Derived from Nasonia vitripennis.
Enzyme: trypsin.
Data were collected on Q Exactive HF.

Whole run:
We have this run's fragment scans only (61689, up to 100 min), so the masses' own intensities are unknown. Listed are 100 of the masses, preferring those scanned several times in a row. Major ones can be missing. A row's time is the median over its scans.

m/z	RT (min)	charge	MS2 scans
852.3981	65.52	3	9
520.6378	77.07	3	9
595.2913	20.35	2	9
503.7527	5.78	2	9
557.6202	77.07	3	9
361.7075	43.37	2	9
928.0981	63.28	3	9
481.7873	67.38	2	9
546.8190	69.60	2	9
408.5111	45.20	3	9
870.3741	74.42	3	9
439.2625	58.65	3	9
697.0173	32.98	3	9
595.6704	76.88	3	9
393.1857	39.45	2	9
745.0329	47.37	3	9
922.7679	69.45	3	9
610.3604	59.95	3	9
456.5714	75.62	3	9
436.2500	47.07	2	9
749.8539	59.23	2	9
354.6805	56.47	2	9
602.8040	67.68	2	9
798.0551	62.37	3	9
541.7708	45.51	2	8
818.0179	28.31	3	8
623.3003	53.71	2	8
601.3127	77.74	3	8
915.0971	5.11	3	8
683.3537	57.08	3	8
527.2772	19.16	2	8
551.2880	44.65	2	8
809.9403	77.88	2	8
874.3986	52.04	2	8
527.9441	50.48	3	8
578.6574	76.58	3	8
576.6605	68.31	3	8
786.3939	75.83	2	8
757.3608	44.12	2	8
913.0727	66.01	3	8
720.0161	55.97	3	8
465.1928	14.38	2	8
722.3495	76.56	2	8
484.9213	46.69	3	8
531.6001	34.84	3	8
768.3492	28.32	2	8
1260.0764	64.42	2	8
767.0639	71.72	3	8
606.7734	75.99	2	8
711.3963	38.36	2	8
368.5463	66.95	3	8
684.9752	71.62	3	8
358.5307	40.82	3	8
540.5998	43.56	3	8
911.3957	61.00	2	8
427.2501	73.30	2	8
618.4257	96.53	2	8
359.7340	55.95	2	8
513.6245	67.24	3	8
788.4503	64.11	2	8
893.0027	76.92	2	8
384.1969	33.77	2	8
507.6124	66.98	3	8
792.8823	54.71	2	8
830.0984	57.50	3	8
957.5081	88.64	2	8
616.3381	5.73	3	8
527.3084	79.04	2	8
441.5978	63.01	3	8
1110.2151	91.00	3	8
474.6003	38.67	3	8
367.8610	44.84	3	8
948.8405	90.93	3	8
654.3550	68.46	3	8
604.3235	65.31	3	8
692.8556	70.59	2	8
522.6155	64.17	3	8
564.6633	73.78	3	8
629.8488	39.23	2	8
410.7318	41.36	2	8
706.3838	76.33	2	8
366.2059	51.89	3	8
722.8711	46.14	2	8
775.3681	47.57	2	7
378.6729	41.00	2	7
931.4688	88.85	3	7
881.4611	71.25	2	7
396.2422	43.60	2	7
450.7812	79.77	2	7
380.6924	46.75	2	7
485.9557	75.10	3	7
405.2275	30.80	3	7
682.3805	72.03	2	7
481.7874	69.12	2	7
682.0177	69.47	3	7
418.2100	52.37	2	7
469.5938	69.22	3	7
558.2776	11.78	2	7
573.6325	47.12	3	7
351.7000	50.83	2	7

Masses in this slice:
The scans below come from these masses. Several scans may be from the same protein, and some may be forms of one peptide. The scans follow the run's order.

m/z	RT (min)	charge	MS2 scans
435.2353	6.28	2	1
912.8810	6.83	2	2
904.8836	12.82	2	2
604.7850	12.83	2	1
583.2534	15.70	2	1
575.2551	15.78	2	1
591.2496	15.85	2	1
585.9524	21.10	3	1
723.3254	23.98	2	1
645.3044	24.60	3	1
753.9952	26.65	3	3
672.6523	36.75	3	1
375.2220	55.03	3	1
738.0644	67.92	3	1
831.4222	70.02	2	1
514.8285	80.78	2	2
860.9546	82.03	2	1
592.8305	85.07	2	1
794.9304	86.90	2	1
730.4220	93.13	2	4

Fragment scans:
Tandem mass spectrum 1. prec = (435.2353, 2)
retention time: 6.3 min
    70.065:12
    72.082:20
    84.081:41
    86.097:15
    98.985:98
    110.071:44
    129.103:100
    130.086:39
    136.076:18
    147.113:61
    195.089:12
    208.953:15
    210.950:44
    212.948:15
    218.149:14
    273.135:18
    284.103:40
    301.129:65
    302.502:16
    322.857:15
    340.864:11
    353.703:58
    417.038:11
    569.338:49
Ion assignments: y1 (147.113); y2 (218.149); y5 (569.338); y6++ (353.703); b2 (301.129); y1-H2O (129.103); y1-NH3 (130.086); a2 (273.135); imm(K-NH3) (84.081); imm(L/I) (86.097); imm(H) (110.071); imm(Y) (136.076)
Ranking:
  YHHTLAK (prob. 75%)
  none of these (prob. 25%)
From: Testin (100120273, A0A7M7HA25), if the peptide is right

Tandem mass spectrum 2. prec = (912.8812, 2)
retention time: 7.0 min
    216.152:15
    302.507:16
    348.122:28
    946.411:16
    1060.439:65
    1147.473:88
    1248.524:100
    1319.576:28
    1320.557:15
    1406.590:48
Ion assignments: y14 (946.411); y16 (1060.439); y17 (1147.473); y18 (1248.524); y19 (1319.576); y20 (1406.590); b3 (348.122)
Ranking:
  AEM(+15.99)ASATSGGGGGGGGGGGGSGGR (prob. 90%)
From: RRM domain-containing protein (100123675, A0A7M7PZM6)

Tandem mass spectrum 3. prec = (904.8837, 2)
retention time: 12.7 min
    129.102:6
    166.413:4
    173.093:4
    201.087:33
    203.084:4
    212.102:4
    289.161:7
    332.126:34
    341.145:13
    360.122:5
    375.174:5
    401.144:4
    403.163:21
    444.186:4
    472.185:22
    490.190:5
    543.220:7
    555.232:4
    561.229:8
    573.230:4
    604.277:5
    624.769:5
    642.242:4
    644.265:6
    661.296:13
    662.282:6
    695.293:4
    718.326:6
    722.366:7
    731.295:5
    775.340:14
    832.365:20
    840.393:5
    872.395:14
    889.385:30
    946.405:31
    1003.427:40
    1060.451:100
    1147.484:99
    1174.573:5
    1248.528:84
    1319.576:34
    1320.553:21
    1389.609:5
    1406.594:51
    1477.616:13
Against scan 2, the neutral mass is about 16.00 Da lighter. Recurring here: that scan's y14, y16, y17, y18, y19 and y20. Moved by the same mass: that scan's b3 to 332.126.
Ion assignments: y3 (289.161); y8 (604.277); y9 (661.296); y10 (718.326); y11 (775.340); y12 (832.365); y13 (889.385); y14 (946.405); y15 (1003.427); y16 (1060.451); y17 (1147.484); y18 (1248.528); y18++ (624.769); y19 (1319.576); y20 (1406.594); y21 (1477.616); b2 (201.087); b3 (332.126); b4 (403.163); b5 (490.190); b6 (561.229); b7 (662.282); y20-NH3++ (695.293); b5-H2O (472.185); b6-H2O (543.220); b7-H2O (644.265); b8-H2O (731.295); a2 (173.093); int MA (203.084)
Ranking:
  AEMASATSGGGGGGGGGGGGSGGR (prob. 99%)
From: RRM domain-containing protein (100123675, A0A7M7PZM6)

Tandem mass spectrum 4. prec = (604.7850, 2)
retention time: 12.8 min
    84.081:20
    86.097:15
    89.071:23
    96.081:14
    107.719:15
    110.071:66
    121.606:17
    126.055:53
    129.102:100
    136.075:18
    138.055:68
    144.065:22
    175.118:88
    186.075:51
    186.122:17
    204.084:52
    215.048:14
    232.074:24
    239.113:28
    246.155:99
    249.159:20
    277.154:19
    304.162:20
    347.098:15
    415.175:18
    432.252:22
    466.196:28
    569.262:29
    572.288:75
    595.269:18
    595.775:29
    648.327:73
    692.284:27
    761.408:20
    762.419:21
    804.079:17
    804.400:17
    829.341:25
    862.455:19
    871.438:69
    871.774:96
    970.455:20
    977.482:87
Ion assignments: y1 (175.118); y2 (304.162); y3 (432.252); y5 (648.327); y6 (761.408); y7 (862.455); y8 (977.482); y9++ (569.262); b2 (232.074); b3 (347.098); precursor-H2O++ (595.775); imm(K-NH3) (84.081); imm(L/I) (86.097)
Ranking:
  AC(+57.02)DTLTDKER (prob. 99%)
From: Testin (100120273, A0A7M7HA25)

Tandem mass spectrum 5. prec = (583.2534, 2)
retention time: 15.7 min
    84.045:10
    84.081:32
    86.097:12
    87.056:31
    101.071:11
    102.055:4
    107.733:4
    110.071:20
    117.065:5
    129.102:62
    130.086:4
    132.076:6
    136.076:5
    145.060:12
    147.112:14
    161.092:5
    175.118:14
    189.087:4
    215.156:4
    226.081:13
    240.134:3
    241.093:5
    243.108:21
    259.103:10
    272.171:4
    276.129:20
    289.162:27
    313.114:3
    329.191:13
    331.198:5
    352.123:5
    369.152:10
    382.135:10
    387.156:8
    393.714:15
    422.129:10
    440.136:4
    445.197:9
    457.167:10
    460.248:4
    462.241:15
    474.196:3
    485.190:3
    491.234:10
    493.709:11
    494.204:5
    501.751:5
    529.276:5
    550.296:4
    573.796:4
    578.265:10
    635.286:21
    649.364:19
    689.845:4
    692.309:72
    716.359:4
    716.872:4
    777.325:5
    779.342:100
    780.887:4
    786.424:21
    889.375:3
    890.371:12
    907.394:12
Ion assignments: y1 (175.118); y3 (289.162); y4 (491.234); y5 (578.265); y6 (635.286); y7 (692.309); y8 (779.342); y9 (907.394); b2 (145.060); b3 (259.103); b4 (387.156); b5 (474.196); y9-H2O (889.375); y9-NH3 (890.371); y9-H2O++ (445.197); b3-H2O (241.093); b4-H2O (369.152); b5-NH3 (457.167); a2 (117.065); int NQ (243.108); imm(Q-NH3) (84.045); imm(N) (87.056); imm(Q) (101.071)
Ranking:
  GSNQSGGSW(+15.99)GGR (prob. 90%)
From: RRM domain-containing protein (100123675, A0A7M7PZM6)

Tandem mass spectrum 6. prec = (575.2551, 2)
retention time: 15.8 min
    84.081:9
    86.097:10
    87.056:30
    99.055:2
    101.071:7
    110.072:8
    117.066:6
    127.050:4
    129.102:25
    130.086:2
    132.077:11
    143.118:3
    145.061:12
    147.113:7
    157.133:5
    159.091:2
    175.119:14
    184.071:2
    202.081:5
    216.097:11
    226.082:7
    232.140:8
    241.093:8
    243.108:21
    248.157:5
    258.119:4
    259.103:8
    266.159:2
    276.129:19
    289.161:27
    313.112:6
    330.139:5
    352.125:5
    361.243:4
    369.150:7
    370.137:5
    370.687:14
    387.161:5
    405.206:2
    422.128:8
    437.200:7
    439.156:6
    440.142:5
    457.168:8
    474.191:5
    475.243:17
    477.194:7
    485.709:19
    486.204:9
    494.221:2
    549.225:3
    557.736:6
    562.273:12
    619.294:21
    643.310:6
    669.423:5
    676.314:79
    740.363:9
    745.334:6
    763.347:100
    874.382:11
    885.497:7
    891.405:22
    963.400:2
Compared with scan 5, this peptide measures about 16.00 Da lighter. The peaks in common include scan 5's b2, b3, b4, b5, y1 and y3. Shifted by that mass: that scan's y4 to 475.243, y5 to 562.273, y6 to 619.294, y7 to 676.314, y8 to 763.347.
Ion assignments: y1 (175.119); y2 (232.140); y3 (289.161); y4 (475.243); y5 (562.273); y6 (619.294); y7 (676.314); y8 (763.347); y9 (891.405); b2 (145.061); b3 (259.103); b4 (387.161); b5 (474.191); y8-H2O (745.334); y9-NH3 (874.382); y9-H2O++ (437.200); y10-H2O++ (494.221); b2-H2O (127.050); b3-H2O (241.093); b4-H2O (369.150); b4-NH3 (370.137); b5-NH3 (457.168); a2 (117.066); int SN-H2O (184.071); int SN (202.081); int QS (216.097); int NQ (243.108); int SNQ (330.139); imm(N) (87.056); imm(Q) (101.071); imm(W) (159.091)
Ranking:
  GSNQSGGSWGGR (prob. 99%)
From: RRM domain-containing protein (100123675, A0A7M7PZM6)

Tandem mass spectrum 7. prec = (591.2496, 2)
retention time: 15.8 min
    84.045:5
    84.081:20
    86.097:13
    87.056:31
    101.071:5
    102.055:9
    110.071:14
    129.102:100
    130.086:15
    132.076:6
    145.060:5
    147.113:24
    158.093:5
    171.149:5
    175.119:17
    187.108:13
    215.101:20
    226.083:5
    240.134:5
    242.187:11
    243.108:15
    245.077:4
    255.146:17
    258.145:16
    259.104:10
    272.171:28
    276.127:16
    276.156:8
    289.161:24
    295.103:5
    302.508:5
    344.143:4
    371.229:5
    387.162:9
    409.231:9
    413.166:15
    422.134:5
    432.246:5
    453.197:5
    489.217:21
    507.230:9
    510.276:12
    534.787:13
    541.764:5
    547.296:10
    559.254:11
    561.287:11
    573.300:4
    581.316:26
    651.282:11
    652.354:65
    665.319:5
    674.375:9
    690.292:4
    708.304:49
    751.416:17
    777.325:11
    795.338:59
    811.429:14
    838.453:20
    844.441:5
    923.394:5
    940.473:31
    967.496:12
Relative to scan 6, this peptide measures about 31.99 Da heavier. The peaks in common include that scan's b2, b3, b4, y1 and y3. Shifted by that mass: that scan's y4 to 507.230, y6 to 651.282, y7 to 708.304, y8 to 795.338, y9 to 923.394.
Ion assignments: y1 (175.119); y3 (289.161); y4 (507.230); y6 (651.282); y7 (708.304); y8 (795.338); y9 (923.394); b2 (145.060); b3 (259.104); b4 (387.162); y1-NH3 (158.093); y4-H2O (489.217); y7-H2O (690.292); y8-H2O (777.325); y9-H2O++ (453.197); imm(Q-NH3) (84.045); imm(N) (87.056); imm(Q) (101.071)
Ranking:
  GSNQSGGSW(+31.99)GGR (prob. 90%)
From: RRM domain-containing protein (100123675, A0A7M7PZM6)

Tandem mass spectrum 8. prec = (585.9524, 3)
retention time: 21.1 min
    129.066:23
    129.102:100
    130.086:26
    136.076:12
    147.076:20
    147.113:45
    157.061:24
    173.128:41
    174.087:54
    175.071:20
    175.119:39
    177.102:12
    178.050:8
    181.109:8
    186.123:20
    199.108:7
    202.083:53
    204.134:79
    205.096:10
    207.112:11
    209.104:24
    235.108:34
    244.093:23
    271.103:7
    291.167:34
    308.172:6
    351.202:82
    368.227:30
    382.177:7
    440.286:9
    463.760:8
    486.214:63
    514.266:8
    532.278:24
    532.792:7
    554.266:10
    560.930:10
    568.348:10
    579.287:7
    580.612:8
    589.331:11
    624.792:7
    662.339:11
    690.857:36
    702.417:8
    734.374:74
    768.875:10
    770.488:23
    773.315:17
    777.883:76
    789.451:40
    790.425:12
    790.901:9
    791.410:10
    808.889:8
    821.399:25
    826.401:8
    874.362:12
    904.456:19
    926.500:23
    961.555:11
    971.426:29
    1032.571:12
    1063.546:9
Ion assignments: y1 (147.113); y2 (204.134); y3 (291.167); y6 (589.331); y7 (702.417); y8 (789.451); y9 (926.500); y9++ (463.760); y10 (1063.546); y10++ (532.278); y12++ (662.339); y13++ (690.857); y14++ (734.374); y15++ (777.883); y16++ (821.399); b2 (202.083); y1-H2O (129.102); y1-NH3 (130.086); y2-H2O (186.123); y15-H2O++ (768.875); b3-H2O (271.103); a2 (174.087); int SS-CO (147.076); int SS-H2O (157.061); int SS (175.071); imm(Y) (136.076)
Ranking:
  NSSSGPYHHSLANISGK (prob. 99%)
From: Testin (100120273, A0A7M7HA25)

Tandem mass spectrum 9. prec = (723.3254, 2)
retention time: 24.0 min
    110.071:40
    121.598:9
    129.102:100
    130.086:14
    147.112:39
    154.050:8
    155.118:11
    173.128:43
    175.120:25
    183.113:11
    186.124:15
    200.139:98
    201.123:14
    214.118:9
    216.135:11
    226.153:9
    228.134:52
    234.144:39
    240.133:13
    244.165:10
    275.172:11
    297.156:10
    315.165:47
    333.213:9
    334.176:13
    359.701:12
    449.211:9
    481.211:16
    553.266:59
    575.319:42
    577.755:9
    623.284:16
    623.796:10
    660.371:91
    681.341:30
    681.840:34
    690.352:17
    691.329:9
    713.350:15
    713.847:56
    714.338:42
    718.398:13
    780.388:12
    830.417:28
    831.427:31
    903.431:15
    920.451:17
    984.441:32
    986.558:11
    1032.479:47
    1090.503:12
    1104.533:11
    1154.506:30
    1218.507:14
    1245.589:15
Ion assignments: no assignments
Ranking: not identified

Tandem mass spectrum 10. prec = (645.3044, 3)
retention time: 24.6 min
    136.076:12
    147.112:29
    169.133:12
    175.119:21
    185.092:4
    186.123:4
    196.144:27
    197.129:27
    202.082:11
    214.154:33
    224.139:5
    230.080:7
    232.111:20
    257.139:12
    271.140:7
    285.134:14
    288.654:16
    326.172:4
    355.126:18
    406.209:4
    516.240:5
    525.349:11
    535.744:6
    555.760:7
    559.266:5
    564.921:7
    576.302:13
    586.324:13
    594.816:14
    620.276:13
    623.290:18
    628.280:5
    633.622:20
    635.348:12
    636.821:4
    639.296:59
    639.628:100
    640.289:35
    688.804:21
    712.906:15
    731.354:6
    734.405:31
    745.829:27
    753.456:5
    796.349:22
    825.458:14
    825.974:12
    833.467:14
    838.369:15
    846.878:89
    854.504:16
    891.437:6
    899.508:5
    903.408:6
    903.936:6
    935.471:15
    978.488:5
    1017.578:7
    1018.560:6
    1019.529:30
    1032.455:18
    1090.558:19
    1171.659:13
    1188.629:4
Ion assignments: y1 (175.119); y4 (576.302); y4++ (288.654); y9++ (555.760); y10++ (620.276); y11++ (688.804); y12++ (745.829); y13++ (796.349); y14++ (846.878); y14+++ (564.921); y15++ (903.408); y4-NH3 (559.266); y14-NH3++ (838.369); b2-H2O (224.139); b3-NH3 (326.172); a2 (214.154); precursor-H2O+++ (639.296); precursor-NH3+++ (639.628)
Ranking:
  QITTNHENTGFDMNRR (prob. 99%)
From: GH18 domain-containing protein (100117036, A0A7M7G3R0)

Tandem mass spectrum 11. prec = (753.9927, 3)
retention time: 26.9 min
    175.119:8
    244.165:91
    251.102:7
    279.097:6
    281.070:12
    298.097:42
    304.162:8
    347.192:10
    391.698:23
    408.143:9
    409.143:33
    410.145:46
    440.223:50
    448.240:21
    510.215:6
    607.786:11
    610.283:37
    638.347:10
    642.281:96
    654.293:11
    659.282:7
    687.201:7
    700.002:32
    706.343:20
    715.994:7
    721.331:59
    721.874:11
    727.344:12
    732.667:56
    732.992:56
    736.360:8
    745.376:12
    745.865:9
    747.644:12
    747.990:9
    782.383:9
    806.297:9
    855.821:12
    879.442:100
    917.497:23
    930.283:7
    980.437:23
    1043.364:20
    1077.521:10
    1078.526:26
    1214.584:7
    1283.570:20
Ion assignments: y3 (347.192); y4 (448.240); y9 (917.497); y10 (1077.521); y11 (1214.584); y11++ (607.786); y17++ (980.437); b2 (298.097); b5 (687.201); b7 (930.283); b8 (1043.364); b13++ (806.297); b14++ (855.821); y10 isotope (1078.526)
Ranking:
  C(+57.02)HNC(+57.02)DENIHC(+57.02)GDVVVTAEK as its M+3 isotope (prob. 99%)
From: Testin (100120273, A0A7M7HA25)

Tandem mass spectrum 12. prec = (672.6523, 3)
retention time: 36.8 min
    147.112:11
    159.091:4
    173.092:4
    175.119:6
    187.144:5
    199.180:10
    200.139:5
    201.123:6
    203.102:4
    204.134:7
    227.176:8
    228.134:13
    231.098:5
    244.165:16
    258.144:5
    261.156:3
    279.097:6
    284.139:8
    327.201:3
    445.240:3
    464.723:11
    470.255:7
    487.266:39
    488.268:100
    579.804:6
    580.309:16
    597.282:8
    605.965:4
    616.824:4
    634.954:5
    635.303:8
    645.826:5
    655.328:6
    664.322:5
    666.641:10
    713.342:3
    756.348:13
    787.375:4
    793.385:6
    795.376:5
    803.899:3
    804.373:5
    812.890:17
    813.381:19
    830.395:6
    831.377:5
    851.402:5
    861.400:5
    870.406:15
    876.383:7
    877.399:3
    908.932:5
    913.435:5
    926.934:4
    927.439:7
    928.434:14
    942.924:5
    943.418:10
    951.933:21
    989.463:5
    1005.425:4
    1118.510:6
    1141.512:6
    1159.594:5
Ion assignments: y1 (175.119); y5 (597.282); y7 (831.377); y8 (928.434); y8++ (464.723); y16++ (951.933); b8 (989.463); y13-NH3++ (756.348); y16-H2O++ (942.924); y16-NH3++ (943.418); a2 (187.144); precursor-H2O+++ (666.641); imm(W) (159.091)
Ranking:
  LTWSKDEEVPYAHNGNR (prob. 90%)
From: GH18 domain-containing protein (100117036, A0A7M7G3R0)

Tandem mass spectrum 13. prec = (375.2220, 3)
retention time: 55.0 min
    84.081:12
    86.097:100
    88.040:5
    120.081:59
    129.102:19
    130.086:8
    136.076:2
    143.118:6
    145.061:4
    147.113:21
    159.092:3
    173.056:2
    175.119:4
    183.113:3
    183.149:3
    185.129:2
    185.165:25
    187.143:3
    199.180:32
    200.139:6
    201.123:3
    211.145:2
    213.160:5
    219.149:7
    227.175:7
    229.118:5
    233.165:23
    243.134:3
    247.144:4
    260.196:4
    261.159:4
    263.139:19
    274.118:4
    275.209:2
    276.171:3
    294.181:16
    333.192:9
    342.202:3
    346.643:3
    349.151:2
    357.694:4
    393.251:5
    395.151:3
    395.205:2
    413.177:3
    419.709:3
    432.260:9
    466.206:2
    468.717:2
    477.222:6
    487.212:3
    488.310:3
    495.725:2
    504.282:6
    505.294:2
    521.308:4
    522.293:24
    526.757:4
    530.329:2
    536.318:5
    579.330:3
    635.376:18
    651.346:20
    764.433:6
Ion assignments: y1 (175.119); y6 (764.433); b2 (213.160); a2 (185.165); imm(L/I) (86.097); imm(D) (88.040); imm(F) (120.081)
Ranking:
  LVFTIIFDR (prob. 40%)
  M(+15.99)TKLLQVFK (prob. 15%)
  none of these (prob. 45%)
More than one peptide fits the precursor and some of the fragments.
From: Uncharacterized protein (A0A7M7IS74), if the peptide is right

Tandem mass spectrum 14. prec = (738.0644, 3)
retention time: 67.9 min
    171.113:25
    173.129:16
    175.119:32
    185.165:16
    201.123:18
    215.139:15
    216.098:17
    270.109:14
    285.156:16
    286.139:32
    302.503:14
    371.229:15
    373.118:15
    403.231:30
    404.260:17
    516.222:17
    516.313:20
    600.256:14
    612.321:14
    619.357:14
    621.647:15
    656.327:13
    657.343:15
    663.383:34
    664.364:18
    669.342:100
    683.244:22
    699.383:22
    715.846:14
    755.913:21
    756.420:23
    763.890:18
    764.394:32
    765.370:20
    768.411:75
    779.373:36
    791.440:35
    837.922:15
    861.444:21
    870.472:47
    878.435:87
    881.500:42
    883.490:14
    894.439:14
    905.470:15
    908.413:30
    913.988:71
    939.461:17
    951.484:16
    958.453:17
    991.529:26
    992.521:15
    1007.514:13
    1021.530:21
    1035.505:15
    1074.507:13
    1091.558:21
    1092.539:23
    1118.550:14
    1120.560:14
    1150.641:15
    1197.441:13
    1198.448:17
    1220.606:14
Ion assignments: y1 (175.119); y11++ (619.357); y12++ (699.383); y13++ (755.913); y14++ (791.440); y16++ (870.472); y17++ (913.988); y19++ (1021.530); b2 (171.113); y17-NH3++ (905.470); y13++ isotope (756.420)
Ranking:
  GISQSGTALC(+57.02)PWALTRPGLAR (prob. 90%)
From: Carboxylic ester hydrolase (A0A7M7G1V6)
Looks chimeric with: C(+57.02)PDYFPSTC(+57.02)SLLVGQATHR, 3+, precursor 737.01. Ions: b3 (373.118); y5 (612.321); y6 (669.342); b5 (683.244); y7 (768.411); y8 (881.500)

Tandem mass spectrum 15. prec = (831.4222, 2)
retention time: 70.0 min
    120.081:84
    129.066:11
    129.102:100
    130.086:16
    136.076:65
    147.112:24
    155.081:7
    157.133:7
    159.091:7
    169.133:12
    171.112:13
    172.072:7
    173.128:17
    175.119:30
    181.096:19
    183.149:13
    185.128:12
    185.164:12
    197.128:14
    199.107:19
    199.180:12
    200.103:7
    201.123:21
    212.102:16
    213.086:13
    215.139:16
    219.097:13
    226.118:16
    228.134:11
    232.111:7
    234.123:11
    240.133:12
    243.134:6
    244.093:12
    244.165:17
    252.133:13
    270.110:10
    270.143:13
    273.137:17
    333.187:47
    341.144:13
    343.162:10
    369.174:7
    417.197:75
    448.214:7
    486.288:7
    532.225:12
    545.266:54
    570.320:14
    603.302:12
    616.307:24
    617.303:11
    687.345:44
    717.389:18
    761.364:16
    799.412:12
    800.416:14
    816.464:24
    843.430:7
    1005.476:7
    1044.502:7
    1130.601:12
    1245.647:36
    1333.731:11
Ion assignments: y2 (219.097); y4 (417.197); y5 (532.225); b5 (570.320); b6 (717.389); b7 (816.464); b11 (1130.601); b12 (1245.647); b2-H2O (226.118); int PTA-H2O (252.133); int PTA (270.143); int DLN (343.162); imm(F) (120.081)
Ranking:
  KDLNVFVGSVADPTAE (prob. 90%)
From: Serpin domain-containing protein (A0A7M7G7F4)

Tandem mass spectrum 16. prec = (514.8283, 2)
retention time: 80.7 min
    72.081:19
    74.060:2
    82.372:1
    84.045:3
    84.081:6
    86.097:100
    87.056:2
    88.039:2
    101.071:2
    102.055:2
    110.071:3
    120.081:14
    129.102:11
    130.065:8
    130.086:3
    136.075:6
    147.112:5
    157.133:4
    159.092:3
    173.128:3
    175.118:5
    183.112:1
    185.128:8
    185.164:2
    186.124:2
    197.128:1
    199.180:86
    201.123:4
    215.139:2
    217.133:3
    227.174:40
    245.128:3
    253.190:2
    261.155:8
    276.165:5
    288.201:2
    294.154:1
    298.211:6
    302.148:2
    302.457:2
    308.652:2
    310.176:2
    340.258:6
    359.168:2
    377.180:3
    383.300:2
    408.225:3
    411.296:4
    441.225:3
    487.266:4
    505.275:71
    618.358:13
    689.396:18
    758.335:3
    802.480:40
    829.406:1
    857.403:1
Ion assignments: y1 (147.112); y3 (261.155); y4 (408.225); y5 (505.275); y6 (618.358); y7 (689.396); y8 (802.480); b2 (227.174); b3 (340.258); b4 (411.296); y1-H2O (129.102); y1-NH3 (130.086); y2-H2O (186.124); a2 (199.180); a4 (383.300); int LA-CO (157.133); int LA (185.128); int PF-CO (217.133); int PF (245.128); int ILA (298.211); int PFG (302.148); int PFGG (359.168); imm(K-NH3) (84.081); imm(L/I) (86.097); imm(F) (120.081)
Ranking:
  LILAIPFGGK (prob. 99%)
From: GH18 domain-containing protein (100117036, A0A7M7G3R0)

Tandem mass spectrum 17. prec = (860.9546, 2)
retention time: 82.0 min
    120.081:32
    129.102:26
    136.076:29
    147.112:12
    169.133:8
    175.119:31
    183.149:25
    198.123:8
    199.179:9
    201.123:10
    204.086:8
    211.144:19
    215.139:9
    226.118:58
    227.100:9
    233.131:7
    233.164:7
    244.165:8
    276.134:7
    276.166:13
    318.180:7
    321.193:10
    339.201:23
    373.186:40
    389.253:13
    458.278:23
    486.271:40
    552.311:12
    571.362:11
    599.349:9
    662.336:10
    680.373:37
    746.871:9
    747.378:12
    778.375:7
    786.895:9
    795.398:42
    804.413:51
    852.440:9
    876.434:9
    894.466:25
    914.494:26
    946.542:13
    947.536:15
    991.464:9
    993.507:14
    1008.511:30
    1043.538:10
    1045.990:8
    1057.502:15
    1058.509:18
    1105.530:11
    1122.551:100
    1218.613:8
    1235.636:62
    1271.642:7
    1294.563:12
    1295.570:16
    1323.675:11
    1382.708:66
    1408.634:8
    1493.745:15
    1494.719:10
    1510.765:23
Ion assignments: y1 (175.119); y2 (276.166); y3 (389.253); y4 (552.311); y5 (680.373); y6 (795.398); y7 (894.466); y8 (1008.511); y9 (1122.551); y10 (1235.636); y11 (1382.708); y12 (1510.765); y13++ (804.413); b2 (211.144); b3 (339.201); b4 (486.271); b5 (599.349); y6-NH3 (778.375); y9-NH3 (1105.530); y10-NH3 (1218.613); y12-NH3 (1493.745); y12-NH3++ (747.378); b3-H2O (321.193); a2 (183.149); a4 (458.278); a5 (571.362); precursor-NH3++ (852.440); int PQ-CO (198.123); int LT (215.139); int PQ (226.118); int QF (276.134); int PQF (373.186); imm(F) (120.081); imm(Y) (136.076)
Ranking:
  LPQFINNVDQYLTR (prob. 99%)
From: GH18 domain-containing protein (100117036, A0A7M7G3R0)

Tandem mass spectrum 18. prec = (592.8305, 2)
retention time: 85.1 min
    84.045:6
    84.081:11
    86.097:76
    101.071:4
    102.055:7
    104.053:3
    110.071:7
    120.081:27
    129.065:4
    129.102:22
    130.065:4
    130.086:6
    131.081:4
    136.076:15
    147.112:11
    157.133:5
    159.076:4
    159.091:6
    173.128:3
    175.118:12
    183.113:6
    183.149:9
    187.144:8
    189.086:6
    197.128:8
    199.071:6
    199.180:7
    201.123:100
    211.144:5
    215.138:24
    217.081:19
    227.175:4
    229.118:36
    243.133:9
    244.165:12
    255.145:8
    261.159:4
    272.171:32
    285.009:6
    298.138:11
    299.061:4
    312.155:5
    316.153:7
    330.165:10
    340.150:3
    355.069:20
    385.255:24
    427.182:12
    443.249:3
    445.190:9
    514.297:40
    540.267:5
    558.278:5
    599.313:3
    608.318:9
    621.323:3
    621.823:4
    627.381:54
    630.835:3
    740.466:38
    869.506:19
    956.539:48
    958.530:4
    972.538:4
Ion assignments: y1 (175.118); y2 (272.171); y3 (385.255); y4 (514.297); y5 (627.381); y6 (740.466); y7 (869.506); y8 (956.539); b2 (229.118); b3 (316.153); b4 (445.190); b5 (558.278); y2-NH3 (255.145); b3-H2O (298.138); b4-H2O (427.182); b5-H2O (540.267); a2 (201.123); int IP-CO (183.149); int SE-CO (189.086); int SE-H2O (199.071); int LL-CO (199.180); int IP (211.144); int EL-CO (215.138); int SE (217.081); int LL (227.175); int EL (243.133); int LSE-H2O (312.155); int LSE (330.165); int LSEL (443.249); imm(E-H2O) (84.045); imm(L/I) (86.097); imm(E) (102.055)
Ranking:
  DLSELLEIPR (prob. 99%)
From: Testin (100120273, A0A7M7HA25)

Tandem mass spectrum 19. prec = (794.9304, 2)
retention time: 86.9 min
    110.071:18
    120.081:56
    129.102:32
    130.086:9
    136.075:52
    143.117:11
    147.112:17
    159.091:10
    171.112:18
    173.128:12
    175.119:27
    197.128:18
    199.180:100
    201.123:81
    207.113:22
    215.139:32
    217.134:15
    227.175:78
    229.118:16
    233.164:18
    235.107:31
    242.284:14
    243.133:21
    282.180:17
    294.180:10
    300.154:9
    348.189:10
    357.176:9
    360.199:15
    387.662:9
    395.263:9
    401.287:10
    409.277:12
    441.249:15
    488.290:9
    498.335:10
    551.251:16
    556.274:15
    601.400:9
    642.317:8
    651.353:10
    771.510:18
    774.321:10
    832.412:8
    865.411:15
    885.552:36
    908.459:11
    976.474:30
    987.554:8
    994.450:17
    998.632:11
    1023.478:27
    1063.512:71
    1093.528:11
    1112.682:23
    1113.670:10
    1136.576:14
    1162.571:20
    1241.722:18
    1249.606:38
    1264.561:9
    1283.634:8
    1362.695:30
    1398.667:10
Ion assignments: y1 (147.112); y2 (294.180); y3 (441.249); y4 (556.274); y6 (832.412); y8 (976.474); y9 (1063.512); y10 (1162.571); y11 (1249.606); y12 (1362.695); b2 (227.175); y1-H2O (129.102); y1-NH3 (130.086); y5-H2O (651.353); b4-H2O (409.277); a2 (199.180); int LS-CO (173.128); int LS (201.123); int LD (229.118); imm(F) (120.081); imm(Y) (136.075)
Ranking:
  LILSVSGSYLDFFK (prob. 90%)
From: GH18 domain-containing protein (100117036, A0A7M7G3R0)

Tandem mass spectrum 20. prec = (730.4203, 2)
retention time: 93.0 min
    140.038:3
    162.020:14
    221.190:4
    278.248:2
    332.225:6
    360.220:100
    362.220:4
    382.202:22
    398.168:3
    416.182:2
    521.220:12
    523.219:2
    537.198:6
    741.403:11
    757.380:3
Ion assignments: no assignments
Ranking: none found

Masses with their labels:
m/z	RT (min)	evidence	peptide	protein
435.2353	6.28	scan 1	YHHTLAK (uncertain)	Testin (A0A7M7HA25), if the peptide is right
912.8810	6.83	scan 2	AEM(+15.99)ASATSGGGGGGGGGGGGSGGR	RRM domain-containing protein (A0A7M7PZM6)
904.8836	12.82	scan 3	AEMASATSGGGGGGGGGGGGSGGR	RRM domain-containing protein (A0A7M7PZM6)
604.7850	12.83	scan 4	AC(+57.02)DTLTDKER	Testin (A0A7M7HA25)
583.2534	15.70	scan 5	GSNQSGGSW(+15.99)GGR	RRM domain-containing protein (A0A7M7PZM6)
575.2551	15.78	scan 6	GSNQSGGSWGGR	RRM domain-containing protein (A0A7M7PZM6)
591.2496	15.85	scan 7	GSNQSGGSW(+31.99)GGR	RRM domain-containing protein (A0A7M7PZM6)
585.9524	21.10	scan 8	NSSSGPYHHSLANISGK	Testin (A0A7M7HA25)
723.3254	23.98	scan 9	no label	-
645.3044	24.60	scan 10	QITTNHENTGFDMNRR	GH18 domain-containing protein (A0A7M7G3R0)
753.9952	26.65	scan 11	C(+57.02)HNC(+57.02)DENIHC(+57.02)GDVVVTAEK as its M+3 isotope	Testin (A0A7M7HA25)
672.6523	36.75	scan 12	LTWSKDEEVPYAHNGNR	GH18 domain-containing protein (A0A7M7G3R0)
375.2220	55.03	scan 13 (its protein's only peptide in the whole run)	LVFTIIFDR (only a guess)	Uncharacterized protein (A0A7M7IS74), if the peptide is right (rests on one peptide)
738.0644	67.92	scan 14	GISQSGTALC(+57.02)PWALTRPGLAR	Carboxylic ester hydrolase (A0A7M7G1V6)
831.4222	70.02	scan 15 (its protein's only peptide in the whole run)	KDLNVFVGSVADPTAE	Serpin domain-containing protein (A0A7M7G7F4) (rests on one peptide)
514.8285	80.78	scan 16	LILAIPFGGK	GH18 domain-containing protein (A0A7M7G3R0)
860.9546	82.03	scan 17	LPQFINNVDQYLTR	GH18 domain-containing protein (A0A7M7G3R0)
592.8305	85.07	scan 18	DLSELLEIPR	Testin (A0A7M7HA25)
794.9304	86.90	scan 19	LILSVSGSYLDFFK	GH18 domain-containing protein (A0A7M7G3R0)
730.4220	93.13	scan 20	no label	-

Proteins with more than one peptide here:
- Scans 2, 3, 5, 6 and 7: 2 peptides of RRM domain-containing protein (100123675, A0A7M7PZM6). These scans cover residues 187-210 and 225-236 of its 371 residues.
- Scans 4, 8, 11 and 18: 4 peptides of Testin (100120273, A0A7M7HA25). These scans cover residues 158-167, 457-473, 722-740 and 777-786 of its 914 residues. Scan 1 may belong here too.
- Scans 10, 12, 16, 17 and 19: 5 peptides of GH18 domain-containing protein (100117036, A0A7M7G3R0). These scans cover residues 140-153, 161-174, 288-313 and 337-353 of its 461 residues.